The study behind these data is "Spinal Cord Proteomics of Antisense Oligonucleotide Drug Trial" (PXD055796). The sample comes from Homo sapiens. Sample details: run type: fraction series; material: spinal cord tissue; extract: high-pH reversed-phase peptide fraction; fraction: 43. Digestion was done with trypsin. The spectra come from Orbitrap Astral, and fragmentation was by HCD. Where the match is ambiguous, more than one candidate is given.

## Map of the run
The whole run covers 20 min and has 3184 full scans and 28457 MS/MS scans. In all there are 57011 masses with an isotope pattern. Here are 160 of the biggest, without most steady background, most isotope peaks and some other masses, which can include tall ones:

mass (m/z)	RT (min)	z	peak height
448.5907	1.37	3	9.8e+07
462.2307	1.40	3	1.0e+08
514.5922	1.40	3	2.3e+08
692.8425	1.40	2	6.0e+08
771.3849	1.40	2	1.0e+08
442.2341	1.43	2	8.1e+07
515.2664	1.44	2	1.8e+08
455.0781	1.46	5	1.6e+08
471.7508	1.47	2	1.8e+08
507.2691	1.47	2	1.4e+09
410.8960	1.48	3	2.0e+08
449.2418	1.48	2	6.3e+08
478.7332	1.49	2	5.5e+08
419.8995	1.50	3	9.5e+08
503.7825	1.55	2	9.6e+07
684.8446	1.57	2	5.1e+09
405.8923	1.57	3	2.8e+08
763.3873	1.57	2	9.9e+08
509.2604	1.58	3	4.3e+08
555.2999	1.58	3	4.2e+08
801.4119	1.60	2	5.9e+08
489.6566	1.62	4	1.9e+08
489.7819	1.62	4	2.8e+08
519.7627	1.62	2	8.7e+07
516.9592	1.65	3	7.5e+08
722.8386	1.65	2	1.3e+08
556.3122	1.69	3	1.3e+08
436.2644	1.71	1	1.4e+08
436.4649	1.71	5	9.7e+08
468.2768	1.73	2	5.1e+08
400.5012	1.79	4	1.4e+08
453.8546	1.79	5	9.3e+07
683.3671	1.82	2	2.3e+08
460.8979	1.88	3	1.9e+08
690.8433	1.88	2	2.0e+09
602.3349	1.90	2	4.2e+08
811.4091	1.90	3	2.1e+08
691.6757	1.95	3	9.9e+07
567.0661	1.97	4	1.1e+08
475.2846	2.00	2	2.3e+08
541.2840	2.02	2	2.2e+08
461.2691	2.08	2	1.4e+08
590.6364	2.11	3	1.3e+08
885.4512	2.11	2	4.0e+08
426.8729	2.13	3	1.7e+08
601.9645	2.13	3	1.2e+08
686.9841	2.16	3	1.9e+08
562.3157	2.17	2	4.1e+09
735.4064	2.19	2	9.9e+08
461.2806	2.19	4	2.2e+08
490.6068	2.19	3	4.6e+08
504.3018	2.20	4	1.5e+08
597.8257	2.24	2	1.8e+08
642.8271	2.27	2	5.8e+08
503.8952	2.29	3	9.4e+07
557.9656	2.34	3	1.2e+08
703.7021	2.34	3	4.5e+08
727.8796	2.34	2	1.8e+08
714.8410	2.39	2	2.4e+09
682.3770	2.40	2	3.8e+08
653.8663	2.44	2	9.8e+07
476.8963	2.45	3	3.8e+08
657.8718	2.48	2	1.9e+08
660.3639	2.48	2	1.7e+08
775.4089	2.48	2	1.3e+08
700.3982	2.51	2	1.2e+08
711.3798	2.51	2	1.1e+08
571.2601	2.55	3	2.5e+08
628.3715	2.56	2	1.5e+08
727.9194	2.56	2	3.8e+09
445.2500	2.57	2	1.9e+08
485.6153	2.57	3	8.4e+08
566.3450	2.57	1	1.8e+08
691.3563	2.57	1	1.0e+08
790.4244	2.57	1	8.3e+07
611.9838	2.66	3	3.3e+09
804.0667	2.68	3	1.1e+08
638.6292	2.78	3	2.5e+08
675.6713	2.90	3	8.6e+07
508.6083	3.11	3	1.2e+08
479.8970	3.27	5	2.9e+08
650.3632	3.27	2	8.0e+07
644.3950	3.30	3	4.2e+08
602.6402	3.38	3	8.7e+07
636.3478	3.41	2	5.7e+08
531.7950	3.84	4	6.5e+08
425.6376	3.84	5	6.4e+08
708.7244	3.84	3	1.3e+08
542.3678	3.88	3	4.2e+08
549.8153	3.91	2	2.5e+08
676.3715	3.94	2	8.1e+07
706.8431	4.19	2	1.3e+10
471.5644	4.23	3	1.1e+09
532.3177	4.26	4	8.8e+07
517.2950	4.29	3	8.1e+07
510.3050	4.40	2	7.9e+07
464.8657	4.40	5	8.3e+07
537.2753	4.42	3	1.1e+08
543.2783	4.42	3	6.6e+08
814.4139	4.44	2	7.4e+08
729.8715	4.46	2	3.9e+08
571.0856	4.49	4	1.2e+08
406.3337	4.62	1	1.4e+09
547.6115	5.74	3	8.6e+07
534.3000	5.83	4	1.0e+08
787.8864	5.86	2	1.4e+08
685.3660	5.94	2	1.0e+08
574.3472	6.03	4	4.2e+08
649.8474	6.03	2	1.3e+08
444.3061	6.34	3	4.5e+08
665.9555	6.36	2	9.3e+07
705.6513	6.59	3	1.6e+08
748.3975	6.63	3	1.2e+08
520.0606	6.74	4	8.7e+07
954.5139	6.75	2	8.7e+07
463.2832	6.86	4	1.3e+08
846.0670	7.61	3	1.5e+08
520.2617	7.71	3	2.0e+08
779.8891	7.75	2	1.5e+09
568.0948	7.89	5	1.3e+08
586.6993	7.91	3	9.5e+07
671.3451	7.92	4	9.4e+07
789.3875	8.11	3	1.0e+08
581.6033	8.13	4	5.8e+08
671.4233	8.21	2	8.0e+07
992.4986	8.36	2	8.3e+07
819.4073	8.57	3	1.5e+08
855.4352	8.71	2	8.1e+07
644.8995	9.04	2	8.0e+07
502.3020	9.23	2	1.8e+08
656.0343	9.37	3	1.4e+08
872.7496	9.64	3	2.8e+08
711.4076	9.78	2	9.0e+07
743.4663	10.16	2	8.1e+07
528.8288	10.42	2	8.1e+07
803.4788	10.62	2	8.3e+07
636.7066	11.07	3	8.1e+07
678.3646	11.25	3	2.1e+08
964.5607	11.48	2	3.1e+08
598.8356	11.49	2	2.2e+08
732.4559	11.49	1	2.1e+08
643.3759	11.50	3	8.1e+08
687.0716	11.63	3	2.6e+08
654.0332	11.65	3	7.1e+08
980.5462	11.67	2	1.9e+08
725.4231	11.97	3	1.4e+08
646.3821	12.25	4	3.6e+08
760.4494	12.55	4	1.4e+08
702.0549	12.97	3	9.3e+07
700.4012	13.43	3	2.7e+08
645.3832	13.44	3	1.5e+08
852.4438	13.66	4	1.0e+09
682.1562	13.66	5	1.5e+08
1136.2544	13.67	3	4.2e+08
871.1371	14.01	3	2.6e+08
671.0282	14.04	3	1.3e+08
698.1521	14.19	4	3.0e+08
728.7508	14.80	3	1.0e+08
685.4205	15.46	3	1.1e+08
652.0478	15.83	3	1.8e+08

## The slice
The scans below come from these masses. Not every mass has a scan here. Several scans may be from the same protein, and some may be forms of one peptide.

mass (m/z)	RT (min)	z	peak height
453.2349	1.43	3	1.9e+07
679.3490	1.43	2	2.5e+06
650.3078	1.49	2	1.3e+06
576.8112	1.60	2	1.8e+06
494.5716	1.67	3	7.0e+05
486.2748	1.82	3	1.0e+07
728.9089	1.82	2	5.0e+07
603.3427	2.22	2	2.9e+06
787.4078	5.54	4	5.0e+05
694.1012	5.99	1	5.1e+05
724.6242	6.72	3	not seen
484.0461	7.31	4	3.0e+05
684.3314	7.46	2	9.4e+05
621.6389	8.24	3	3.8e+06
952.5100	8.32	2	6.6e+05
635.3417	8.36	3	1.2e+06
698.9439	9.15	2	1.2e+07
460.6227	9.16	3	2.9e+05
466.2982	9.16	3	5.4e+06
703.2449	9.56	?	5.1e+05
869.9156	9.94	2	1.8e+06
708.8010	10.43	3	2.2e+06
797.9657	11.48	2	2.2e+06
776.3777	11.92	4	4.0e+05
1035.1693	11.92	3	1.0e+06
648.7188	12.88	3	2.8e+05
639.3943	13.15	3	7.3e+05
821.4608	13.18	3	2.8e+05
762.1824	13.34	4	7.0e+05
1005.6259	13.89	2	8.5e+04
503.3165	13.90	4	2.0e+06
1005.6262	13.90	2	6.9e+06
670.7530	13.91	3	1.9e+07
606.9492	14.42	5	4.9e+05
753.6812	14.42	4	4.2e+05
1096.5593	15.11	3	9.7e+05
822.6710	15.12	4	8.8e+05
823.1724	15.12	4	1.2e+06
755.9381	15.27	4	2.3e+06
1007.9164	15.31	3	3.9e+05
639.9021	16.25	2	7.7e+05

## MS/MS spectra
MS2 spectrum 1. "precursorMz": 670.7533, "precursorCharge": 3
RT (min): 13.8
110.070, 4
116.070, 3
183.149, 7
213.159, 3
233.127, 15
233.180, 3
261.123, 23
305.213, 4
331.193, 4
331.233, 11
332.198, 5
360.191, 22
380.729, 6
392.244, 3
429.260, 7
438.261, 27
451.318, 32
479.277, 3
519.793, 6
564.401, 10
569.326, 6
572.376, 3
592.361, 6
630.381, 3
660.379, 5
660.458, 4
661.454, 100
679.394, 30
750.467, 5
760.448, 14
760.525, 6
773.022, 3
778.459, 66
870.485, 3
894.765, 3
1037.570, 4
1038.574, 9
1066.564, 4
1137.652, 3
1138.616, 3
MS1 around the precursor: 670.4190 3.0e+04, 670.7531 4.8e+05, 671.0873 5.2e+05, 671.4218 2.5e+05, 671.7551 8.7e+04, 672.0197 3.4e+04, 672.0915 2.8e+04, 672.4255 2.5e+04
Assigned peaks:
mz,ion
451.318,y1 +K[TMTpro]
564.401,y2 +L
661.454,y3 +P
331.233,y3^2
760.525,y4 +V
392.244,b1 +[TMTpro]-S
479.277,b2 +S
592.361,b3 +L
679.394,b4 +S
778.459,b5 +V
1038.574,b7 +PY
1137.652,b8 +V
760.448,b5-H2O
750.467,a5
213.159,VI internal
233.127,PY-CO internal
261.123,PY internal
360.191,VPY internal
305.213,whole tag
Putative peptide: [TMTpro]-SSLSVPYVIVPLK[TMTpro], 0.99
Protein: Complement C3 (C3, P01024)

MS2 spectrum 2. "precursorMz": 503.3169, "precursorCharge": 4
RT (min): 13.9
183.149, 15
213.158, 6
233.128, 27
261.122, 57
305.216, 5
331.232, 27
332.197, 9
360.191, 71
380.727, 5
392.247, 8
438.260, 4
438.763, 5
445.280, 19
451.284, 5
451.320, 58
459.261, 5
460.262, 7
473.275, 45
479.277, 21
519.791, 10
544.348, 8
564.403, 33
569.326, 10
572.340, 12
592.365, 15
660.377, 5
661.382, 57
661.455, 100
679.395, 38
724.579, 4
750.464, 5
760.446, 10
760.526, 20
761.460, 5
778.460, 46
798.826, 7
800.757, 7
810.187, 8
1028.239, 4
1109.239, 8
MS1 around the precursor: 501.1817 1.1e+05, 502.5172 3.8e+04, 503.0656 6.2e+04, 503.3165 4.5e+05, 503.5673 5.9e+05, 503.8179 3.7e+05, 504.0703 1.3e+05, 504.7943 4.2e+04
The same neutral mass as scan 1, in a different charge state and at about the same time. The peaks in common include scan 1's b3, b4, b5, y1, y2, y3, y3^2 and y4.
Assigned peaks:
mz,ion
451.320,y1 +K[TMTpro]
564.403,y2 +L
661.455,y3 +P
331.232,y3^2
760.526,y4 +V
392.247,b1 +[TMTpro]-S
479.277,b2 +S
592.365,b3 +L
679.395,b4 +S
778.460,b5 +V
661.382,b4-H2O
760.446,b5-H2O
451.284,a2
750.464,a5
213.158,VI internal
233.128,PY-CO internal
261.122,PY internal
360.191,VPY internal
459.261,VPYV internal
473.275,PYVI internal
572.340,PYVIV internal
305.216,whole tag
Putative peptide: [TMTpro]-SSLSVPYVIVPLK[TMTpro], 0.99
Protein: Complement C3 (C3, P01024)

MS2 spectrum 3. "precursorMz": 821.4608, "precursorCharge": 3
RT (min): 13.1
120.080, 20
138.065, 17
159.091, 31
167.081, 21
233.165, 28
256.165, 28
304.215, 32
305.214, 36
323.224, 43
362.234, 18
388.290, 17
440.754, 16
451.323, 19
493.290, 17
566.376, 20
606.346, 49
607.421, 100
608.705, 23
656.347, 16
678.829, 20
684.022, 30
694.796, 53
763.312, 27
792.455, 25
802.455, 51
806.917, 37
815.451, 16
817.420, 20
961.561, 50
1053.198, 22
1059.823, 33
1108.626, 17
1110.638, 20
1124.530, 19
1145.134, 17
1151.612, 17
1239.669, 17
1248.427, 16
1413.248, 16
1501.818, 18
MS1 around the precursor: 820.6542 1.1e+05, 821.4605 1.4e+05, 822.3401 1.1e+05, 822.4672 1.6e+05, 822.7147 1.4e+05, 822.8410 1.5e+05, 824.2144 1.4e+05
Assigned peaks:
mz,ion
607.421,y2 +K[TMTpro]R
304.215,y2^2
1110.638,y7
1501.818,y10 +MFL
493.290,b2 +[TMTpro]-ST
961.561,b7
1239.669,b9 +MF
815.451,parent-H2O^3
120.080,imm. F
305.214,whole tag
Putative peptide: [TMTpro]-STIGGQIMFLTGMVDK[TMTpro]R, 0.90
Protein: Eukaryotic peptide chain release factor GTP-binding subunit ERF3B (GSPT2, Q8IYD1)

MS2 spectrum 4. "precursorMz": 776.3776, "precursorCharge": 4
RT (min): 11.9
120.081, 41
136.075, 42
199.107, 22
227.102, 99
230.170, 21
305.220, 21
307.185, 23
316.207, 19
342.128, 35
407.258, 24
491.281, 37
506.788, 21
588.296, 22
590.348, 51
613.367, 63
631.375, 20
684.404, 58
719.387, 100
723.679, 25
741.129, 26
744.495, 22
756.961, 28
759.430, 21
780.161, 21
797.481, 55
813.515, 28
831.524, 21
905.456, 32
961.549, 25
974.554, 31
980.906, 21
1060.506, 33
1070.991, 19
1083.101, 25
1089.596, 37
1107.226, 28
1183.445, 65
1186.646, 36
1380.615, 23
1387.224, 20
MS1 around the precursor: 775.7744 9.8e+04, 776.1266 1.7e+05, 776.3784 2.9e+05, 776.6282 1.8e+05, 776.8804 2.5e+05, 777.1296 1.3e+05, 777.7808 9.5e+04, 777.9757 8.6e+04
Assigned peaks:
mz,ion
613.367,y5
307.185,y5^2
684.404,y6 +A
797.481,y7 +L
1089.596,y9 +EY
1186.646,y10 +P
491.281,b2 +[TMTpro]-EG
590.348,b3 +V
719.387,b4 +E
1060.506,b7 +PED
199.107,TP internal
227.102,EP internal
342.128,PED internal
120.081,imm. F
136.075,imm. Y
Putative peptide: [TMTpro]-EGVEPEDTTSTFC[Carbamidomethyl]GTPEYLAPEVLR picked at isotope +1, 0.90
Protein: Serine/threonine-protein kinase Sgk2 (SGK2, Q9HBY8)

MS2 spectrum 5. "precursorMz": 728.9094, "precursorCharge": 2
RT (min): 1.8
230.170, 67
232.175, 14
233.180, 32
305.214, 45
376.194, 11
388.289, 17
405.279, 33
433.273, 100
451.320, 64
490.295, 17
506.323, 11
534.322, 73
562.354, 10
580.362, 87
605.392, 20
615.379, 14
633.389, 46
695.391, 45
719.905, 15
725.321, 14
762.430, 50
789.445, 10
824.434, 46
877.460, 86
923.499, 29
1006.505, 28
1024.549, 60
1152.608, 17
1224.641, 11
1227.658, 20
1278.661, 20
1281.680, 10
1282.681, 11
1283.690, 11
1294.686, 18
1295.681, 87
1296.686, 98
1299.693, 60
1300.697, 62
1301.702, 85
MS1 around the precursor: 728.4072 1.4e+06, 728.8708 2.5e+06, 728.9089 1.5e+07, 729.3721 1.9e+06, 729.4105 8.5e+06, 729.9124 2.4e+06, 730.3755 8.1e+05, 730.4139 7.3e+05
Assigned peaks:
mz,ion
451.320,y1 +K[TMTpro]
580.362,y2 +E
695.391,y3 +D
824.434,y4 +E
923.499,y5 +V
1024.549,y6 +T
433.273,b1 +[TMTpro]-Q
534.322,b2 +T
633.389,b3 +V
762.430,b4 +E
877.460,b5 +D
1006.505,b6 +E
562.354,y2-H2O
615.379,b3-H2O
405.279,a1
506.323,a2
605.392,a3
719.905,parent-H2O^2
305.214,whole tag
Putative peptide: [TMTpro]-QTVEDEK[TMTpro], 0.99
Protein: Heat shock-related 70 kDa protein 2 (HSPA2, P54652)

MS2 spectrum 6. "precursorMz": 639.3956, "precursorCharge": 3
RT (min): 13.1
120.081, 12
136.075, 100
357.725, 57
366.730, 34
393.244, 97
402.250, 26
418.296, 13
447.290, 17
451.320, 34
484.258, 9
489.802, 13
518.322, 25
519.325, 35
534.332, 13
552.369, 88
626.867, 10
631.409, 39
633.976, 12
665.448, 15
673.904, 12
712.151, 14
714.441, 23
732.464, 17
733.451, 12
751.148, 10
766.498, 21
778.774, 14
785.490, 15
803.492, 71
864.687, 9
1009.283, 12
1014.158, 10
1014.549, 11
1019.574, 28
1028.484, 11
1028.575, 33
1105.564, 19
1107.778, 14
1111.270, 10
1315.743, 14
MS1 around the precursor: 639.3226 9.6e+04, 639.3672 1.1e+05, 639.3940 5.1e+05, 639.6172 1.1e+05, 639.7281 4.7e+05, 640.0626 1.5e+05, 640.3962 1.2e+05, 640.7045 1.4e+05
Assigned peaks:
mz,ion
451.320,y1 +K[TMTpro]
552.369,y2 +T
665.448,y3 +L
766.498,y4 +T
447.290,b2 +[TMTpro]-AA
518.322,b3 +A
631.409,b4 +I
732.464,b5 +T
803.492,b6 +A
714.441,b5-H2O
785.490,b6-H2O
1019.574,b8-H2O
136.075,imm. Y
Putative peptide: [TMTpro]-AAAITAYALTLTK[TMTpro], 0.99
Protein: Complement C4-B (C4B, P0C0L5) (or a close relative)

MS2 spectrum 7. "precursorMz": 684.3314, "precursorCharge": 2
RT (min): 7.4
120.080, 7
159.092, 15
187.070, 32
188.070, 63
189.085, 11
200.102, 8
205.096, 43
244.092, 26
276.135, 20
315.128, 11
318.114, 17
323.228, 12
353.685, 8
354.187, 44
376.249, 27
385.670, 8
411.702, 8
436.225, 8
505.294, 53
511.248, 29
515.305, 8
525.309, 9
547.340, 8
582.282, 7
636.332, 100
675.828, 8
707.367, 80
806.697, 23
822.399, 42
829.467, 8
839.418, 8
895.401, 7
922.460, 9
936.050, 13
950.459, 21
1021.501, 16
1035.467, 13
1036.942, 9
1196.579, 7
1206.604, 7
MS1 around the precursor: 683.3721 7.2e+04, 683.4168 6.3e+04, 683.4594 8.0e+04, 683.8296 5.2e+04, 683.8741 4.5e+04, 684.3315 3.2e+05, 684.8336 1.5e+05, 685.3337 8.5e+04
Assigned peaks:
mz,ion
205.096,y1 +W
276.135,y2 +A
376.249,b1 +[TMTpro]-A
505.294,b2 +E
636.332,b3 +M
707.367,b4 +A
822.399,b5 +D
950.459,b6 +Q
1021.501,b7 +A
922.460,a6
675.828,parent-NH3^2
187.070,AD internal
200.102,QA internal
244.092,DQ internal
315.128,ADQ internal
318.114,MAD internal
159.092,imm. W
Putative peptide: [TMTpro]-AEMADQAAAW, 0.99
Protein: Complement C4-B (C4B, P0C0L5)

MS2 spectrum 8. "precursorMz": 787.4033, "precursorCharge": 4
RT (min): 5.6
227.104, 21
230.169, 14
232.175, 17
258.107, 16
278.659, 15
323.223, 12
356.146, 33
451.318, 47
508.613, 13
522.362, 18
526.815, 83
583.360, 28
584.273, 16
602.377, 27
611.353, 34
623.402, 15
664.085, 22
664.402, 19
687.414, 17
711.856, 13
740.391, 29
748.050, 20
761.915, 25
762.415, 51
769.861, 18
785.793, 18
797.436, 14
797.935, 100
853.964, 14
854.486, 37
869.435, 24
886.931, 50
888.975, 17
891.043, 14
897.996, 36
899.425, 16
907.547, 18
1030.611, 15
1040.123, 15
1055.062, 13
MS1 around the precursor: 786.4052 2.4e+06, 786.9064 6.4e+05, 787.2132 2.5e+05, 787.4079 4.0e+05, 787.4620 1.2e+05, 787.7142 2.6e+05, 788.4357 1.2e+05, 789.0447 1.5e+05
Assigned peaks:
mz,ion
451.318,y1 +K[TMTpro]
611.353,y2 +C[Carbamidomethyl]
740.391,y3 +E
869.435,y4 +E
526.815,b4^2
583.360,b5^2 +I
762.415,b8^2 +END
797.935,b9^2 +A
854.486,b10^2 +L
897.996,b11^2 +S
888.975,b11-H2O^2
227.104,PE internal
258.107,EQ internal
356.146,PEE internal
Putative peptide: [TMTpro]-K[TMTpro]AEDIENDALSPEEQEEC[Carbamidomethyl]K[TMTpro], 0.99
Protein: E3 SUMO-protein ligase RanBP2 (RANBP2, P49792)

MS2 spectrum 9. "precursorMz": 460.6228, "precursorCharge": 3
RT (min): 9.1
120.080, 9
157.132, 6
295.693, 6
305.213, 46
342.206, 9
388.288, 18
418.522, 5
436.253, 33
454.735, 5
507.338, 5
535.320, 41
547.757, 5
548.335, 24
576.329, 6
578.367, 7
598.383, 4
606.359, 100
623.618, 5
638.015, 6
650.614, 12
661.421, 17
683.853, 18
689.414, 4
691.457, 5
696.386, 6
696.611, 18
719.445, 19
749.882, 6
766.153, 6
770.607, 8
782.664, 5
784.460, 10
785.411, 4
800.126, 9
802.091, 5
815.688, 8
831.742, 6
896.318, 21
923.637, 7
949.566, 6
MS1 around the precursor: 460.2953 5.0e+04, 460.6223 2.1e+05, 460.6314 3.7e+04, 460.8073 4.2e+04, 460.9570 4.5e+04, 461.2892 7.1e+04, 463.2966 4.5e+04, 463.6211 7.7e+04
Assigned peaks:
mz,ion
548.335,y2 +N[Ammonia-loss]K[TMTpro]
661.421,y3 +L
436.253,b1 +[TMTpro]-M
535.320,b2 +V
606.359,b3 +A
719.445,b4 +L
578.367,a3
305.213,whole tag
Putative peptide: [TMTpro]-MVALLN[Ammonia-loss]K[TMTpro], 0.75
Protein: Catenin beta-1 (CTNNB1, P35222), if the peptide is right

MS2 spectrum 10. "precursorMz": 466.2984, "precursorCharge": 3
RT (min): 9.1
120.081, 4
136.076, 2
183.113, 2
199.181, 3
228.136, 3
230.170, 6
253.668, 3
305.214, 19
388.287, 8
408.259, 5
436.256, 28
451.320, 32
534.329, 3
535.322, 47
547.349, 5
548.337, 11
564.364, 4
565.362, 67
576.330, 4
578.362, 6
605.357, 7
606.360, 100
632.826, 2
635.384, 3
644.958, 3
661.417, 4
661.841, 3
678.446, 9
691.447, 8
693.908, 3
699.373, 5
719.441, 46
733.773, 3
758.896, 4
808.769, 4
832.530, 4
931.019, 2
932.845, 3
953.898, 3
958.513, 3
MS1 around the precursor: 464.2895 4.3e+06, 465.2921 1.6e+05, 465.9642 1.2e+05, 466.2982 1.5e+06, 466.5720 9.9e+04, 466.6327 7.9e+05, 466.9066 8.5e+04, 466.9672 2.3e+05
Assigned peaks:
mz,ion
451.320,y1 +K[TMTpro]
565.362,y2 +N
678.446,y3 +L
436.256,b1 +[TMTpro]-M
535.322,b2 +V
606.360,b3 +A
719.441,b4 +L
832.530,b5 +L
547.349,y2-H2O
548.337,y2-NH3
661.417,y3-NH3
408.259,a1
578.362,a3
691.447,a4
228.136,LN internal
305.214,whole tag
Putative peptide: [TMTpro]-MVALLNK[TMTpro], 0.99
Protein: Catenin beta-1 (CTNNB1, P35222)

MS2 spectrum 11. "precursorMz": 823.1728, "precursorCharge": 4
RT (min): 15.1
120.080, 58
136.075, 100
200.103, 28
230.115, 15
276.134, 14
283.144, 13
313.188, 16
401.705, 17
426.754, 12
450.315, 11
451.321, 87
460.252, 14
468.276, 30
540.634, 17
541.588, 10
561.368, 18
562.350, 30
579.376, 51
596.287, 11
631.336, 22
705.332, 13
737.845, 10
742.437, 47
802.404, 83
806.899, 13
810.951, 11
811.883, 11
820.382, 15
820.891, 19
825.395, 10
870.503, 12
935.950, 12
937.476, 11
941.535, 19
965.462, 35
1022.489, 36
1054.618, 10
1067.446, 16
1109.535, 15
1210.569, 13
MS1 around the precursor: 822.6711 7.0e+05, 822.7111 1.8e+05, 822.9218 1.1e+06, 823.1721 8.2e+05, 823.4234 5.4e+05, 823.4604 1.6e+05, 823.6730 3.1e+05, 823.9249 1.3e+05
Assigned peaks:
mz,ion
451.321,y1 +K[TMTpro]
579.376,y2 +Q
742.437,y3 +Y
870.503,y4 +Q
941.535,y5 +A
1054.618,y6 +L
468.276,b1 +[TMTpro]-Y
631.336,b2 +Y
802.404,b5 +GGG
965.462,b6 +Y
1022.489,b7 +G
1109.535,b8 +S
1210.569,b9 +T
561.368,y2-H2O
562.350,y2-NH3
937.476,a6
200.103,QA internal
276.134,FQ internal
313.188,QAL internal
460.252,FQAL internal
120.080,imm. F
136.075,imm. Y
Putative peptide: [TMTpro]-YYGGGYGSTQATFMVFQALAQYQK[TMTpro] picked at isotope +2, 0.99
Protein: Complement C3 (C3, P01024)

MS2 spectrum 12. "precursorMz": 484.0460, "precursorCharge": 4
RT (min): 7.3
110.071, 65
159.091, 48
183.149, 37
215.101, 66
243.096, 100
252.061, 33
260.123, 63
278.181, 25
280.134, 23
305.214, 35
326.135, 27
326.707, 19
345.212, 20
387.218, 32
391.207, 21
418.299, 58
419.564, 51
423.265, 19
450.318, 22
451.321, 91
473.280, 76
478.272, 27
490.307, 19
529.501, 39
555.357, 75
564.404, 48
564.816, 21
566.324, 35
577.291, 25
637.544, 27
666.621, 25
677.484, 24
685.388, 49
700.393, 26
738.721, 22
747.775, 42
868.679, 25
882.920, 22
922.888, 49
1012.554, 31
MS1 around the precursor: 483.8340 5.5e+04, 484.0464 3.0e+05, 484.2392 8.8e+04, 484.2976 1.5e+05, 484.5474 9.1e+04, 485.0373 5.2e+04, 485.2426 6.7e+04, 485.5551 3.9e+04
Assigned peaks:
mz,ion
451.321,y1 +K[TMTpro]
564.404,y2 +I
677.484,y3 +L
418.299,b1 +[TMTpro]-L
555.357,b2 +H
278.181,b2^2
326.707,b3^2 +P
387.218,b7^3
419.564,b8^3 +P
685.388,b9^2 +L
478.272,b6-H2O^2
110.071,imm. H
159.091,imm. W
305.214,whole tag
Putative peptide: [TMTpro]-LHPPSHWPLIK[TMTpro], 0.99
Protein: Catenin beta-1 (CTNNB1, P35222)

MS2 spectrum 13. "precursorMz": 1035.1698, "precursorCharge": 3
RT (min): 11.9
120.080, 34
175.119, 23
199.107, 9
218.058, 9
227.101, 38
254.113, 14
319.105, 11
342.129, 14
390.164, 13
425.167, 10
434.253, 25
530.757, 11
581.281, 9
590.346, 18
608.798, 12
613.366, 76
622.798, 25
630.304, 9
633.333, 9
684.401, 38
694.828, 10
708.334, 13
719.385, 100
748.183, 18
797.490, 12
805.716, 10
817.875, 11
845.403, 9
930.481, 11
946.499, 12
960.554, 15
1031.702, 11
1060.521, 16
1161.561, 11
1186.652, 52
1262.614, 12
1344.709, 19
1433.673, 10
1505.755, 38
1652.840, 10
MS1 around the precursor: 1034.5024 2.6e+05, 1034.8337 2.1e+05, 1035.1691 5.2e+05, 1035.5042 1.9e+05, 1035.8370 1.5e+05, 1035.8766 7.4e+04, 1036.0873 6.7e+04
Assigned peaks:
mz,ion
175.119,y1 +R
613.366,y5
684.401,y6 +A
797.490,y7 +L
960.554,y8 +Y
1186.652,y10 +PE
1344.709,y12 +GT
434.253,b1 +[TMTpro]-E
590.346,b3 +GV
719.385,b4 +E
1060.521,b7 +PED
1161.561,b8 +T
1262.614,b9 +T
199.107,TP internal
218.058,C[Carbamidomethyl]G internal
227.101,EP internal
319.105,C[Carbamidomethyl]GT internal
342.129,PED internal
390.164,PEY internal
120.080,imm. F
Putative peptide: [TMTpro]-EGVEPEDTTSTFC[Carbamidomethyl]GTPEYLAPEVLR picked at isotope +2, 0.99
Protein: Serine/threonine-protein kinase Sgk2 (SGK2, Q9HBY8)

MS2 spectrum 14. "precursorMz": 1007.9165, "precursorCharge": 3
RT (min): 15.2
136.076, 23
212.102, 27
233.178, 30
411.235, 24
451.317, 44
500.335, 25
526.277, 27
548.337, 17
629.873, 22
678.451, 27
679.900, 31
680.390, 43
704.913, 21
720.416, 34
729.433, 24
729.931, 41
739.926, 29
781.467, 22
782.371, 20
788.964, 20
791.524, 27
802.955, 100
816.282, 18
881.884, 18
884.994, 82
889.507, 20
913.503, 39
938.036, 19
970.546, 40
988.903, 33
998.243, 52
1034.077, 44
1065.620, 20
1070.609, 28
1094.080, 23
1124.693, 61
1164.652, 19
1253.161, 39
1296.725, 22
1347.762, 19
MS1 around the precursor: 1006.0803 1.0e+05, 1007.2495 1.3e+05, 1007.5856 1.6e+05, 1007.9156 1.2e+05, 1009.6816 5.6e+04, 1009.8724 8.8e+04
Assigned peaks:
mz,ion
451.317,y1 +K[TMTpro]
678.451,y3 +LN
791.524,y4 +I
500.335,b3^2 +[TMTpro]-VK[TMTpro]Y
679.900,b6^2 +EET
729.433,b7^2 +V
802.955,b8^2 +F
548.337,y2-NH3
1065.620,y6-NH3
938.036,y13-NH3^2
720.416,b7-H2O^2
136.076,imm. Y
729.931,b7^2 13C
Putative peptide: [TMTpro]-VK[TMTpro]YEETVFYGLQYILNK[TMTpro] picked at isotope +2, 0.85
Protein: Nicotinamide phosphoribosyltransferase (NAMPT, P43490)

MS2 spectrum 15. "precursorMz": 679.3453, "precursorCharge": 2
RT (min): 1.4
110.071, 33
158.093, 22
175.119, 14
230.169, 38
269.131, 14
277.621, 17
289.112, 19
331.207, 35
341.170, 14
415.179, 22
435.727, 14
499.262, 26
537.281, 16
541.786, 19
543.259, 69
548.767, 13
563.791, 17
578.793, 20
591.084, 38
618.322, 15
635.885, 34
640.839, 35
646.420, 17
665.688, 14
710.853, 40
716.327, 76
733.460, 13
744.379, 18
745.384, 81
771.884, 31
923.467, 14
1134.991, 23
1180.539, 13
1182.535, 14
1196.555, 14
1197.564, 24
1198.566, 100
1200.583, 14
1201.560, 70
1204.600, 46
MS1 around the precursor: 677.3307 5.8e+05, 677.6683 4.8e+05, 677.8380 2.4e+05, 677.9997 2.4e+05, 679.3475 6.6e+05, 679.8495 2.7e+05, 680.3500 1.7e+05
Assigned peaks:
mz,ion
175.119,y1 +R
331.207,y3 +GV
744.379,y6 +FHE
158.093,y1-NH3
110.071,imm. H
Putative peptide: [TMTpro]-GHDFHEGVR, 0.90
Protein: 3-hydroxyisobutyryl-CoA hydrolase, mitochondrial (HIBCH, Q6NVY1)

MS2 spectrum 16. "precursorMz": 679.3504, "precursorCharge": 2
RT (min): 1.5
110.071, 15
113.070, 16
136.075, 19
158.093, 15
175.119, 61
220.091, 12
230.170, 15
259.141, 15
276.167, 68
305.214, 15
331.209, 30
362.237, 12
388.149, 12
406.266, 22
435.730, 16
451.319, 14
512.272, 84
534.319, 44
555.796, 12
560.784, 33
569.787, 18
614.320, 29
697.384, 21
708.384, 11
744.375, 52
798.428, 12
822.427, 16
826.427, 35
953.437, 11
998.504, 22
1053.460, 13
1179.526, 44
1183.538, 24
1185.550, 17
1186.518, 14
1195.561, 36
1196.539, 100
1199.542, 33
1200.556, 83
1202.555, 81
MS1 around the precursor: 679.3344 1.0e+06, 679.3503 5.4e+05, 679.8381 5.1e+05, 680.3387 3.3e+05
Same precursor as scan 15 and at about the same time. Recurring here: that scan's y1, y3 and y6.
Assigned peaks:
mz,ion
175.119,y1 +R
331.209,y3 +GV
744.375,y6 +FHE
362.237,b1 +[TMTpro]-G
614.320,b3 +HD
158.093,y1-NH3
110.071,imm. H
305.214,whole tag
Putative peptide: [TMTpro]-GHDFHEGVR, 0.98
Protein: 3-hydroxyisobutyryl-CoA hydrolase, mitochondrial (HIBCH, Q6NVY1)

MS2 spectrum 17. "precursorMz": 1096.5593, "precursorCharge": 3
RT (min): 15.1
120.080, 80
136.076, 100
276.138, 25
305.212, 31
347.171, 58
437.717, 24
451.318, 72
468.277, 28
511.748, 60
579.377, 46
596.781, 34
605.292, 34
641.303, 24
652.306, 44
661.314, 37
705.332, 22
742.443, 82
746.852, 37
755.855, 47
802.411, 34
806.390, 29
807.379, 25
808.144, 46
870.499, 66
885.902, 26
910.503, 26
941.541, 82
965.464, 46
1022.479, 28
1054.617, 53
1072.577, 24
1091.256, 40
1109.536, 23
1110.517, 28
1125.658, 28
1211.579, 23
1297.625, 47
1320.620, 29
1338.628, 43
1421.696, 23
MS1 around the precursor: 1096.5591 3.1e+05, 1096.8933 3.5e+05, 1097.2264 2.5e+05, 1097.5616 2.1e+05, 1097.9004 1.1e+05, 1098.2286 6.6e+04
Assigned peaks:
mz,ion
451.318,y1 +K[TMTpro]
579.377,y2 +Q
742.443,y3 +Y
870.499,y4 +Q
941.541,y5 +A
1054.617,y6 +L
1125.658,y7 +A
468.277,b1 +[TMTpro]-Y
802.411,b5
965.464,b6 +Y
1022.479,b7 +G
1109.536,b8 +S
1338.628,b10 +TQ
1320.620,b10-H2O
347.171,FQA internal
120.080,imm. F
136.076,imm. Y
305.212,whole tag
Putative peptide: [TMTpro]-YYGGGYGSTQATFMVFQALAQYQK[TMTpro], 0.99
Protein: Complement C3 (C3, P01024)

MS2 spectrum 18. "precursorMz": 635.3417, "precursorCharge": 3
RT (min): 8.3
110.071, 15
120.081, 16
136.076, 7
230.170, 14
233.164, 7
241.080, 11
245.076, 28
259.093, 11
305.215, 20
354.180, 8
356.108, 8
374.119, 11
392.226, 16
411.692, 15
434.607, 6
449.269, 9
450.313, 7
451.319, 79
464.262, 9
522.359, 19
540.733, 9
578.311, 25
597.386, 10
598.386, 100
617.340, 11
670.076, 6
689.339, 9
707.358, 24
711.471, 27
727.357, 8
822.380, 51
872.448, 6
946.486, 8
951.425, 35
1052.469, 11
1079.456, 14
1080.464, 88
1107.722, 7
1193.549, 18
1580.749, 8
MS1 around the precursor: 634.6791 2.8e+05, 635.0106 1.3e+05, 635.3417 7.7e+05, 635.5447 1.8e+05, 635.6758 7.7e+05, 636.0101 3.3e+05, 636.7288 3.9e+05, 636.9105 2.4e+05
Assigned peaks:
mz,ion
451.319,y1 +K[TMTpro]
598.386,y2 +F
711.471,y3 +L
449.269,b2 +[TMTpro]-SG
578.311,b3 +E
707.358,b4 +E
822.380,b5 +D
951.425,b6 +E
1080.464,b7 +E
1193.549,b8 +I
689.339,b4-H2O
1052.469,a7
241.080,EE-H2O internal
245.076,ED internal
259.093,EE internal
356.108,EED-H2O internal
374.119,EED internal
120.081,imm. F
305.215,whole tag
Putative peptide: [TMTpro]-SGEEDEEILFK[TMTpro], 0.99
Protein: E3 SUMO-protein ligase RanBP2 (RANBP2, P49792)

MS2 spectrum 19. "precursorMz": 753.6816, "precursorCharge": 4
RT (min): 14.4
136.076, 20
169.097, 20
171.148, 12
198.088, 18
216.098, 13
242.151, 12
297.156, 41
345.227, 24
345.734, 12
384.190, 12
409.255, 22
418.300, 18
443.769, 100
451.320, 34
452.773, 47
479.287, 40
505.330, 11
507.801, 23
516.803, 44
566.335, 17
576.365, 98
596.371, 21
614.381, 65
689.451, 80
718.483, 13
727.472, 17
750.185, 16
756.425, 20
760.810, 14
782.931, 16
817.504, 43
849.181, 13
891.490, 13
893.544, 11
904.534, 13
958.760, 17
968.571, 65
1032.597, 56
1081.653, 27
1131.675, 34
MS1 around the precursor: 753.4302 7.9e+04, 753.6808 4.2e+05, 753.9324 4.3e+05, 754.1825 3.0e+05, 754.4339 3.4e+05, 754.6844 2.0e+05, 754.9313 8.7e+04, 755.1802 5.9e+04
Assigned peaks:
mz,ion
451.320,y1 +K[TMTpro]
614.381,y2 +Y
727.472,y3 +I
968.571,y6 +GTT[Dehydrated]
1081.653,y7 +L
891.490,y14^2
418.300,b1 +[TMTpro]-I
505.330,b2 +S
576.365,b3 +A
689.451,b4 +L
817.504,b5 +Q
904.534,b6 +S
1032.597,b8 +AG
1131.675,b9 +V
596.371,y2-H2O
893.544,y5-H2O
169.097,PA internal
198.088,QS-H2O internal
216.098,QS internal
242.151,LQ internal
297.156,PAQ internal
136.076,imm. Y
Putative peptide: [TMTpro]-ISALQSAGVVVSMSPAQLGTT[Dehydrated]IYK[TMTpro], 0.45 / [TMTpro]-ISALQSAGVVVSMSPAQLGT[Dehydrated]TIYK[TMTpro], 0.45
Protein: Succinate--CoA ligase [ADP/GDP-forming] subunit alpha, mitochondrial (SUCLG1, P53597)

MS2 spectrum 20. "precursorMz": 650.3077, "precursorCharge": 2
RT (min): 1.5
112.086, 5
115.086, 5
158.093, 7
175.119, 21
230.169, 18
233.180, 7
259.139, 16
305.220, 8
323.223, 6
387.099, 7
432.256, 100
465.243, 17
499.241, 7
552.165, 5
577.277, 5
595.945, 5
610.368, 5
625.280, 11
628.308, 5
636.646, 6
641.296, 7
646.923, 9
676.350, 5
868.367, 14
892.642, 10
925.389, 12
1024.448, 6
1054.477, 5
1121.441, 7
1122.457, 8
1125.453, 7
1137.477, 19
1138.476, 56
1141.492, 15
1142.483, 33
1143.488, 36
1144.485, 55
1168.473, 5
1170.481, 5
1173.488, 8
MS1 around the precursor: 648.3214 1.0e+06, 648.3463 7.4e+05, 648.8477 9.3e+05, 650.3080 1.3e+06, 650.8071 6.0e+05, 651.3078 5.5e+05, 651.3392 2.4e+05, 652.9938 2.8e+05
Assigned peaks:
mz,ion
175.119,y1 +R
432.256,y4 +GVT
465.243,b1 +[TMTpro]-C[Carbamidomethyl]
625.280,b2 +C[Carbamidomethyl]
868.367,b4 +QD
925.389,b5 +G
1024.448,b6 +V
158.093,y1-NH3
259.139,y2-NH3
641.296,parent-H2O^2
112.086,imm. R-NH3
Putative peptide: [TMTpro]-C[Carbamidomethyl]C[Carbamidomethyl]QDGVTR, 0.99
Protein: Complement C4-B (C4B, P0C0L5) (or a close relative)

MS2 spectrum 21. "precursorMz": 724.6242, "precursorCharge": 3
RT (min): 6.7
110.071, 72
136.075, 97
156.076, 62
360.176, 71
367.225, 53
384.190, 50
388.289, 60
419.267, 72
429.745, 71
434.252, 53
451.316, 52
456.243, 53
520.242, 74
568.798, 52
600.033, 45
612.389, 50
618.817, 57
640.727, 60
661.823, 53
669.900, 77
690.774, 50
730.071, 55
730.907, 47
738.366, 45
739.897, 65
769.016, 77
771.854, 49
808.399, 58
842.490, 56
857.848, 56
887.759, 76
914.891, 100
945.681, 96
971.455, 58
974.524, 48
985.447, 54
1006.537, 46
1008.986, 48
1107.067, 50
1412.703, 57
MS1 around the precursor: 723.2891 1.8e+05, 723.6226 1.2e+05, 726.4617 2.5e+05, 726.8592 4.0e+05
Assigned peaks: none made
Putative peptide: not identified

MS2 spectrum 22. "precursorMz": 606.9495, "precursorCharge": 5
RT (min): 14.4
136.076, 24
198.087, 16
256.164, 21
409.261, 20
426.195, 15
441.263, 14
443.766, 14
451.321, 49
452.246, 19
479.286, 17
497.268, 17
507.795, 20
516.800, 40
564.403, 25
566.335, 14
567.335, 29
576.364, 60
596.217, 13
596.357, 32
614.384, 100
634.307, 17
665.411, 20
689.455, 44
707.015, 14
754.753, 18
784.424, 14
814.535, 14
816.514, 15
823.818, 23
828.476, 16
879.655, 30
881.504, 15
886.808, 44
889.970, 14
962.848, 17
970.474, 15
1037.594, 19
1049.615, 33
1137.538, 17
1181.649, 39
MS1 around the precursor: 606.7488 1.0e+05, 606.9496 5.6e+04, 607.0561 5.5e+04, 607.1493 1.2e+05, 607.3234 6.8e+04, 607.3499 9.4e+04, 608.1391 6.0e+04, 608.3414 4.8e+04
Assigned peaks:
mz,ion
451.321,y1 +K[TMTpro]
614.384,y2 +Y
576.364,b3 +[TMTpro]-ISA
689.455,b4 +L
256.164,GVV internal
136.076,imm. Y
Putative peptide: [TMTpro]-ISALQSAGVVVSMSPAQLGTTIYK[TMTpro] picked at isotope +1, 0.60
Protein: Succinate--CoA ligase [ADP/GDP-forming] subunit alpha, mitochondrial (SUCLG1, P53597), if the peptide is right

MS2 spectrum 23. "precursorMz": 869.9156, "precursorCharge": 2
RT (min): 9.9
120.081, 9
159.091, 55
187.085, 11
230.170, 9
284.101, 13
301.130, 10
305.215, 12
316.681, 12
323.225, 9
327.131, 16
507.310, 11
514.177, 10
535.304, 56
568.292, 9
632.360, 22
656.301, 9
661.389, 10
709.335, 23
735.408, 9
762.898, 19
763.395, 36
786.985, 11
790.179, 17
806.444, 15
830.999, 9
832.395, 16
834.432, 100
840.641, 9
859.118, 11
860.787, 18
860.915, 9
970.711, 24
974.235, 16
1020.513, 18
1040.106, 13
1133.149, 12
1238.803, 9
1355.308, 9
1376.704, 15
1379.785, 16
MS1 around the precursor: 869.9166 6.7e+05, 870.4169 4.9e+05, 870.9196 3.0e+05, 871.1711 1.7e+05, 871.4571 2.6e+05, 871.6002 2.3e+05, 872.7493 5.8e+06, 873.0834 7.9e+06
Assigned peaks:
mz,ion
535.304,b2 +[TMTpro]-TE
632.360,b3 +P
763.395,b4 +M
834.432,b5 +A
1020.513,b6 +W
507.310,a2
806.444,a5
860.915,parent-H2O^2
301.130,WN internal
159.091,imm. W
305.215,whole tag
Putative peptide: [TMTpro]-TEPMAWNETADLG, 0.65
Protein: Catenin beta-1 (CTNNB1, P35222), if the peptide is right

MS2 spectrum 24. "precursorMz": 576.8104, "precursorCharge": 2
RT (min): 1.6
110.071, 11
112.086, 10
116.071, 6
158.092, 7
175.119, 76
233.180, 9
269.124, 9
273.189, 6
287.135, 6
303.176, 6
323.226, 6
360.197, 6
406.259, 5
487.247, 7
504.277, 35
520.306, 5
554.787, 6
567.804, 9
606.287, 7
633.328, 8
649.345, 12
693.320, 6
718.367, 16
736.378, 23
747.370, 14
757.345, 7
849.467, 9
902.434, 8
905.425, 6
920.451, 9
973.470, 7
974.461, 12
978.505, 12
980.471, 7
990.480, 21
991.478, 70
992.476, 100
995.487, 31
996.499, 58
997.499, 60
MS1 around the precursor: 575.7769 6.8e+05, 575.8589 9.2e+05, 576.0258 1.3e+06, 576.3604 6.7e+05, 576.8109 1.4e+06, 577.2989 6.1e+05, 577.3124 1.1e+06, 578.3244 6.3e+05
Assigned peaks:
mz,ion
175.119,y1 +R
633.328,y5
520.306,b2 +[TMTpro]-SQ
736.378,b4 +TD
849.467,b5 +I
978.505,b6 +E
158.092,y1-NH3
287.135,y2-NH3
718.367,b4-H2O
567.804,parent-H2O^2
112.086,imm. R-NH3
Putative peptide: [TMTpro]-SQTDIER, 0.65
Protein: Oxysterol-binding protein-related protein 3 (OSBPL3, Q9H4L5), if the peptide is right

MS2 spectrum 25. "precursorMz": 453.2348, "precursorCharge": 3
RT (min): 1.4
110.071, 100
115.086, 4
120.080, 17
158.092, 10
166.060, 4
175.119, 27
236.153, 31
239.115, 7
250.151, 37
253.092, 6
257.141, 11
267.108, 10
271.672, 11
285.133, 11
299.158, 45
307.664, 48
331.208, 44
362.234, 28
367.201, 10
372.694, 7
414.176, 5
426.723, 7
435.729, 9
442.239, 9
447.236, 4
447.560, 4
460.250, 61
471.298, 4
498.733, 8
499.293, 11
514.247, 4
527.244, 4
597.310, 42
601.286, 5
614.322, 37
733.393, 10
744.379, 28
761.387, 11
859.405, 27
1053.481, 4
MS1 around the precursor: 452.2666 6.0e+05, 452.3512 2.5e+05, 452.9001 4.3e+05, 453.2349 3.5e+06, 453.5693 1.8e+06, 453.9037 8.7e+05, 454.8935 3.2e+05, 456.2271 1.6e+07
The same neutral mass as scan 16, in a different charge state and at about the same time. Recurring here: scan 16's b1, b3, y1, y3 and y6.
Assigned peaks:
mz,ion
175.119,y1 +R
331.208,y3 +GV
460.250,y4 +E
597.310,y5 +H
299.158,y5^2
744.379,y6 +F
372.694,y6^2
859.405,y7 +D
498.733,y8^2 +H
362.234,b1 +[TMTpro]-G
499.293,b2 +H
250.151,b2^2
614.322,b3 +D
307.664,b3^2
761.387,b4 +F
514.247,b6^2 +HE
158.092,y1-NH3
442.239,y4-H2O
471.298,a2
733.393,a4
447.236,parent-H2O^3
447.560,parent-NH3^3
239.115,HE-CO internal
253.092,HD internal
257.141,FH-CO internal
267.108,HE internal
285.133,FH internal
414.176,FHE internal
110.071,imm. H
120.080,imm. F
Putative peptide: [TMTpro]-GHDFHEGVR, 0.99
Protein: 3-hydroxyisobutyryl-CoA hydrolase, mitochondrial (HIBCH, Q6NVY1)

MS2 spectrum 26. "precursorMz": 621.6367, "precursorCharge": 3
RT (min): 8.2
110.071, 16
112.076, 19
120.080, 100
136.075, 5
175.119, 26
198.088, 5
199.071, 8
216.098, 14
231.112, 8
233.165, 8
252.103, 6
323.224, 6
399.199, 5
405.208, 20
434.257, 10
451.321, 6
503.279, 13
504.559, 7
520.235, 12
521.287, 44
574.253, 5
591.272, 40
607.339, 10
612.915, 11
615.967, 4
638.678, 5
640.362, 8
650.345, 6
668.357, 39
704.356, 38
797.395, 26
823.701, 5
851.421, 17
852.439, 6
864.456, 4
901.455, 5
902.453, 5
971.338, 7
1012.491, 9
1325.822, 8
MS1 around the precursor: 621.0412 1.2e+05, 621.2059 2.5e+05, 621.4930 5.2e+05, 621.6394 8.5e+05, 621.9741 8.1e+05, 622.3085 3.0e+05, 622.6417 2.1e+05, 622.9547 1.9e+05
Assigned peaks:
mz,ion
175.119,y1 +R
405.208,y3 +TE
520.235,y4 +D
591.272,y5 +A
704.356,y6 +L
851.421,y7 +F
434.257,b1 +[TMTpro]-E
521.287,b2 +S
668.357,b3 +F
797.395,b4 +E
1012.491,b6 +SQ
574.253,y5-NH3
503.279,b2-H2O
650.345,b3-H2O
640.362,a3
615.967,parent-NH3^3
198.088,SQ-H2O internal
216.098,SQ internal
120.080,imm. F
Putative peptide: [TMTpro]-ESFESQFLADTER, 0.99
Protein: Cullin-1 (CUL1, Q13616)

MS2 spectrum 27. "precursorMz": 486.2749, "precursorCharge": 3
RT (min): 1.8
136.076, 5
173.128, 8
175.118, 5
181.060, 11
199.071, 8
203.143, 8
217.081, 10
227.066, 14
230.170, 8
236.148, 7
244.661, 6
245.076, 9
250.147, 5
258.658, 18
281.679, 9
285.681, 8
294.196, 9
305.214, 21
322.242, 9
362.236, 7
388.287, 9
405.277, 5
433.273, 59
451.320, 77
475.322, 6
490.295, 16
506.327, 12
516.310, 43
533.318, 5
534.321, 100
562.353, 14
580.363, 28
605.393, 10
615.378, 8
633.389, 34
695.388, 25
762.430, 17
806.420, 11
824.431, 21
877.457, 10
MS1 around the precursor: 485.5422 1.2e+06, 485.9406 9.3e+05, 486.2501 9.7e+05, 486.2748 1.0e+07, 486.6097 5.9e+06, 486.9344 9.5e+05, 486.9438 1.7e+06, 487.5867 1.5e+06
The same neutral mass as scan 5, at another charge and at about the same time. Recurring here: scan 5's b2, b3, b4, b5, y1, y2, y3 and y4.
Assigned peaks:
mz,ion
451.320,y1 +K[TMTpro]
580.363,y2 +E
695.388,y3 +D
824.431,y4 +E
433.273,b1 +[TMTpro]-Q
534.321,b2 +T
633.389,b3 +V
762.430,b4 +E
877.457,b5 +D
562.353,y2-H2O
281.679,y2-H2O^2
806.420,y4-H2O
516.310,b2-H2O
615.378,b3-H2O
405.277,a1
506.327,a2
605.393,a3
217.081,ED-CO internal
227.066,ED-H2O internal
245.076,ED internal
305.214,whole tag
Putative peptide: [TMTpro]-QTVEDEK[TMTpro], 0.99
Protein: Heat shock-related 70 kDa protein 2 (HSPA2, P54652)

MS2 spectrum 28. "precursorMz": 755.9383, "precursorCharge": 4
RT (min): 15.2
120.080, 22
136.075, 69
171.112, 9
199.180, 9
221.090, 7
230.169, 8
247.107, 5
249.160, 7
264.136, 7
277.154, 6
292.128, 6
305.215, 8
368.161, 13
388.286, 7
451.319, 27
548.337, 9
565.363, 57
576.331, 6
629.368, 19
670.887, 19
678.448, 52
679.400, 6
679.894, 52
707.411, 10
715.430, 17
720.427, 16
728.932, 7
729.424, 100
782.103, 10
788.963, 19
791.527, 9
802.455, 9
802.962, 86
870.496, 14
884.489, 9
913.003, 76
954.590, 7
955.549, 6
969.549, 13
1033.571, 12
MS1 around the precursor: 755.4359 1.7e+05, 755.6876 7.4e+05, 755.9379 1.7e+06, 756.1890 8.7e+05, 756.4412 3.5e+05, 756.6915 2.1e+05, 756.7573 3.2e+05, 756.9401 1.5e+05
Assigned peaks:
mz,ion
451.319,y1 +K[TMTpro]
565.363,y2 +N
678.448,y3 +L
791.527,y4 +I
954.590,y5 +Y
629.368,b5^2
679.894,b6^2 +T
729.424,b7^2 +V
802.962,b8^2 +F
884.489,b9^2 +Y
913.003,b10^2 +G
969.549,b11^2 +L
1033.571,b12^2 +Q
548.337,y2-NH3
670.887,b6-H2O^2
720.427,b7-H2O^2
171.112,GL internal
221.090,YG internal
249.160,YI-CO internal
264.136,QY-CO internal
277.154,YI internal
292.128,QY internal
368.161,FYG internal
120.080,imm. F
136.075,imm. Y
305.215,whole tag
Putative peptide: [TMTpro]-VK[TMTpro]YEETVFYGLQYILNK[TMTpro] picked at isotope +1, 0.99
Protein: Nicotinamide phosphoribosyltransferase (NAMPT, P43490)

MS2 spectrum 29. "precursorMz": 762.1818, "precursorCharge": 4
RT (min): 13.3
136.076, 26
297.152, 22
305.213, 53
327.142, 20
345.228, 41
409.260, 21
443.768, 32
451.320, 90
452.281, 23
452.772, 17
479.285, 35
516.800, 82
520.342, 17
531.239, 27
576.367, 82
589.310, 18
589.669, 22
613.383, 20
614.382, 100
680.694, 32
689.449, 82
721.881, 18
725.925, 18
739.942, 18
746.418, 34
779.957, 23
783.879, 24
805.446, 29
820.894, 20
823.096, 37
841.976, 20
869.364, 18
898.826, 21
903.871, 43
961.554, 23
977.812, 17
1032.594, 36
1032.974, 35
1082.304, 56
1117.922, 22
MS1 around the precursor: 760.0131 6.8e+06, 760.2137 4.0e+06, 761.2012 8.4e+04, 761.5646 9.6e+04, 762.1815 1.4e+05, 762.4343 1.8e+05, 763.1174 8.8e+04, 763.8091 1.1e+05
Assigned peaks:
mz,ion
451.320,y1 +K[TMTpro]
614.382,y2 +Y
576.367,b3 +[TMTpro]-ISA
689.449,b4 +L
1032.594,b8
297.152,PAQ internal
136.076,imm. Y
305.213,whole tag
Putative peptide: [TMTpro]-ISALQSAGVVVSM[Oxidation]SPAQLGTTIYK[TMTpro], 0.60
Protein: Succinate--CoA ligase [ADP/GDP-forming] subunit alpha, mitochondrial (SUCLG1, P53597), if the peptide is right

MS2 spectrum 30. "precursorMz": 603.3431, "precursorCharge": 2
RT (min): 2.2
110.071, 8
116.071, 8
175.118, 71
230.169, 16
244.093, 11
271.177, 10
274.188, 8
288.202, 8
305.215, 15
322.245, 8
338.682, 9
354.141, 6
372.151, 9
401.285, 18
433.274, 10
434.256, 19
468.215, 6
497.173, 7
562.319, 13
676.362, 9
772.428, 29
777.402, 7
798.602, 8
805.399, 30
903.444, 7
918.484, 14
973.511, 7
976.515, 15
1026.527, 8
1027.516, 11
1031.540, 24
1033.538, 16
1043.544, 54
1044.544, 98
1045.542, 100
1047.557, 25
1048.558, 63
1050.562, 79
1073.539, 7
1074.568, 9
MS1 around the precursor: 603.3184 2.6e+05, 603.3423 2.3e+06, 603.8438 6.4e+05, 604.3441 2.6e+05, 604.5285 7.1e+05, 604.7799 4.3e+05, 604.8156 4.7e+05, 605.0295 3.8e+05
Assigned peaks:
mz,ion
175.118,y1 +R
288.202,y2 +I
401.285,y3 +L
772.428,y6 +QNE
434.256,b1 +[TMTpro]-E
562.319,b2 +Q
676.362,b3 +N
805.399,b4 +E
918.484,b5 +L
271.177,y2-NH3
777.402,a4
354.141,QNE-H2O internal
372.151,QNE internal
305.215,whole tag
Putative peptide: [TMTpro]-EQNELIR, 0.98
Protein: RUN and FYVE domain-containing protein 1 (RUFY1, Q96T51)

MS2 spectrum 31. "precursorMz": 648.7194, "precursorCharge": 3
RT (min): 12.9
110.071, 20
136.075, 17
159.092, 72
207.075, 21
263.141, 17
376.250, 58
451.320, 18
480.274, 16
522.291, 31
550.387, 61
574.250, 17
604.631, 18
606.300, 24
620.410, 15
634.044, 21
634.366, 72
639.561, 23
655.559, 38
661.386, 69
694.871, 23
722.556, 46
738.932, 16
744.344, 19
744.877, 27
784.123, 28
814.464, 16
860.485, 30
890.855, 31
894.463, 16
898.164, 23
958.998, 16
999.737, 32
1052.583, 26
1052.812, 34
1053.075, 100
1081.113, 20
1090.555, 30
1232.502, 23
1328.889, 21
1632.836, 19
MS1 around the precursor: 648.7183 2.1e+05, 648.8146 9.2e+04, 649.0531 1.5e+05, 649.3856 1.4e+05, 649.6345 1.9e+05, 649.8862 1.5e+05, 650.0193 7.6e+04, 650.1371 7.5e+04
Assigned peaks:
mz,ion
451.320,y1 +K[TMTpro]
550.387,y2 +V
376.250,b1 +[TMTpro]-A
661.386,b4 +PST
136.075,imm. Y
159.092,imm. W
Putative peptide: [TMTpro]-APSTWLTAYVVK[TMTpro], 0.90
Protein: Complement C3 (C3, P01024)

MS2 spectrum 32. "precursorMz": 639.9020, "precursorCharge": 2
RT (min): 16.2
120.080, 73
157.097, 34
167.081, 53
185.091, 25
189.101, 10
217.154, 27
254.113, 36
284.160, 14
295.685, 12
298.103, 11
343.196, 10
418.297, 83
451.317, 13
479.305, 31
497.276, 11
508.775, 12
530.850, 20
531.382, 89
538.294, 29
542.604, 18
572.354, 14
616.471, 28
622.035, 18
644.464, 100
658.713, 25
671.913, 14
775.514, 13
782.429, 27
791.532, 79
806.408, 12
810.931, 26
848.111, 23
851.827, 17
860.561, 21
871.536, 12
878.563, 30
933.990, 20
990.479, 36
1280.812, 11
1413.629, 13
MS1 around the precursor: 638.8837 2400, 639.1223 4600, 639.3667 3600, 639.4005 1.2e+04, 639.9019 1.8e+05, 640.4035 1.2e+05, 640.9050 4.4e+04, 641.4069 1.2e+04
Assigned peaks:
mz,ion
217.154,y2 +VV
418.297,b1 +[TMTpro]-L
531.382,b2 +L
644.464,b3 +L
791.532,b4 +F
878.563,b5 +S
860.561,b5-H2O
616.471,a3
157.097,SP-CO internal
167.081,SP-H2O internal
185.091,SP internal
284.160,PSV internal
120.080,imm. F
Putative peptide: [TMTpro]-LLLFSPSVV, 0.99
Protein: Complement C4-B (C4B, P0C0L5) (or a close relative)

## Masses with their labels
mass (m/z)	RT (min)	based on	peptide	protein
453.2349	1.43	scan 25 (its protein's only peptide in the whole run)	[TMTpro]-GHDFHEGVR	HIBCH (rests on one peptide)
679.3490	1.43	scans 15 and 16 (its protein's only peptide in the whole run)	[TMTpro]-GHDFHEGVR	HIBCH (rests on one peptide)
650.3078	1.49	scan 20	[TMTpro]-C[Carbamidomethyl]C[Carbamidomethyl]QDGVTR	C4B (or a close relative)
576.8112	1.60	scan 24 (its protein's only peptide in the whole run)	[TMTpro]-SQTDIER (uncertain)	OSBPL3, if the peptide is right (rests on one peptide)
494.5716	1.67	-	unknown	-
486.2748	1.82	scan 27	[TMTpro]-QTVEDEK[TMTpro]	HSPA2
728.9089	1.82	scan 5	[TMTpro]-QTVEDEK[TMTpro]	HSPA2
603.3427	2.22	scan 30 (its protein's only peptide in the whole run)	[TMTpro]-EQNELIR	RUFY1 (rests on one peptide)
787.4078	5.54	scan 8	[TMTpro]-K[TMTpro]AEDIENDALSPEEQEEC[Carbamidomethyl]K[TMTpro]	RANBP2
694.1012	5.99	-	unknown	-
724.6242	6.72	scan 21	unknown	-
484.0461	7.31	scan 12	[TMTpro]-LHPPSHWPLIK[TMTpro]	CTNNB1
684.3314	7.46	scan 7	[TMTpro]-AEMADQAAAW	C4B
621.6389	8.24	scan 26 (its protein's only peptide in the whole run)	[TMTpro]-ESFESQFLADTER	CUL1 (rests on one peptide)
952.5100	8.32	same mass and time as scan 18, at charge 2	[TMTpro]-SGEEDEEILFK[TMTpro]	RANBP2
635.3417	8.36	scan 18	[TMTpro]-SGEEDEEILFK[TMTpro]	RANBP2
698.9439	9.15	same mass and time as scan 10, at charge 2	[TMTpro]-MVALLNK[TMTpro]	CTNNB1
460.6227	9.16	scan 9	[TMTpro]-MVALLN[Ammonia-loss]K[TMTpro] (uncertain)	CTNNB1, if the peptide is right
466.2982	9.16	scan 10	[TMTpro]-MVALLNK[TMTpro]	CTNNB1
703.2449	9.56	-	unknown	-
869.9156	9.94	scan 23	[TMTpro]-TEPMAWNETADLG (uncertain)	CTNNB1, if the peptide is right
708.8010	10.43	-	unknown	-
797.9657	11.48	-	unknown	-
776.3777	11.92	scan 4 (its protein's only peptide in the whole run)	[TMTpro]-EGVEPEDTTSTFC[Carbamidomethyl]GTPEYLAPEVLR picked at isotope +1	SGK2 (rests on one peptide)
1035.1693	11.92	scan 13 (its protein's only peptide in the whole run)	[TMTpro]-EGVEPEDTTSTFC[Carbamidomethyl]GTPEYLAPEVLR picked at isotope +2	SGK2 (rests on one peptide)
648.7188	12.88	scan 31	[TMTpro]-APSTWLTAYVVK[TMTpro]	C3
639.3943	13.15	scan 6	[TMTpro]-AAAITAYALTLTK[TMTpro]	C4B (or a close relative)
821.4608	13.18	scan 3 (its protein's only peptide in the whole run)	[TMTpro]-STIGGQIMFLTGMVDK[TMTpro]R	GSPT2 (rests on one peptide)
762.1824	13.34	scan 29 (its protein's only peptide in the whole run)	[TMTpro]-ISALQSAGVVVSM[Oxidation]SPAQLGTTIYK[TMTpro] (uncertain)	SUCLG1, if the peptide is right (rests on one peptide)
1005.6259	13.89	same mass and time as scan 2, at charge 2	[TMTpro]-SSLSVPYVIVPLK[TMTpro]	C3
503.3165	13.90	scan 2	[TMTpro]-SSLSVPYVIVPLK[TMTpro]	C3
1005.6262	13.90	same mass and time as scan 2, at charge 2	[TMTpro]-SSLSVPYVIVPLK[TMTpro]	C3
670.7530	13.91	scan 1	[TMTpro]-SSLSVPYVIVPLK[TMTpro]	C3
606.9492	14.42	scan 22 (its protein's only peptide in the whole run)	[TMTpro]-ISALQSAGVVVSMSPAQLGTTIYK[TMTpro] picked at isotope +1 (uncertain)	SUCLG1, if the peptide is right (rests on one peptide)
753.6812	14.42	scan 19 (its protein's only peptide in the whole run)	[TMTpro]-ISALQSAGVVVSMSPAQLGTT[Dehydrated]IYK[TMTpro] (site uncertain)	SUCLG1 (rests on one peptide)
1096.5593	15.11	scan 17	[TMTpro]-YYGGGYGSTQATFMVFQALAQYQK[TMTpro]	C3
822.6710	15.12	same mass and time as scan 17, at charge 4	[TMTpro]-YYGGGYGSTQATFMVFQALAQYQK[TMTpro]	C3
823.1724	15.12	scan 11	[TMTpro]-YYGGGYGSTQATFMVFQALAQYQK[TMTpro] picked at isotope +2	C3
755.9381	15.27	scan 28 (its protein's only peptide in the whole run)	[TMTpro]-VK[TMTpro]YEETVFYGLQYILNK[TMTpro] picked at isotope +1	NAMPT (rests on one peptide)
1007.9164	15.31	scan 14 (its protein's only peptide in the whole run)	[TMTpro]-VK[TMTpro]YEETVFYGLQYILNK[TMTpro] picked at isotope +2	NAMPT (rests on one peptide)
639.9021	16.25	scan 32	[TMTpro]-LLLFSPSVV	C4B (or a close relative)

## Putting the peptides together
- Scans 1, 2, 11, 17 and 31: 3 peptides of Complement C3 (C3, P01024). These scans cover residues 892-904, 1073-1084 and 1261-1284 of its 1663 residues.
- Scans 6, 7, 20 and 32: 4 peptides of Complement C4-B (C4B, P0C0L5). These scans cover residues 23-31, 702-709, 1192-1204 and 1279-1288 of its 1744 residues. 3 of the peptides could also come from a close relative.
- Scans 8 and 18: 2 peptides of E3 SUMO-protein ligase RanBP2 (RANBP2, P49792). These scans cover residues 690-708 and 2925-2935 of its 3224 residues.
- Scans 10 and 12: 2 peptides of Catenin beta-1 (CTNNB1, P35222). These scans cover residues 282-288 and 498-508 of its 781 residues. Scans 9 and 23 may belong here too.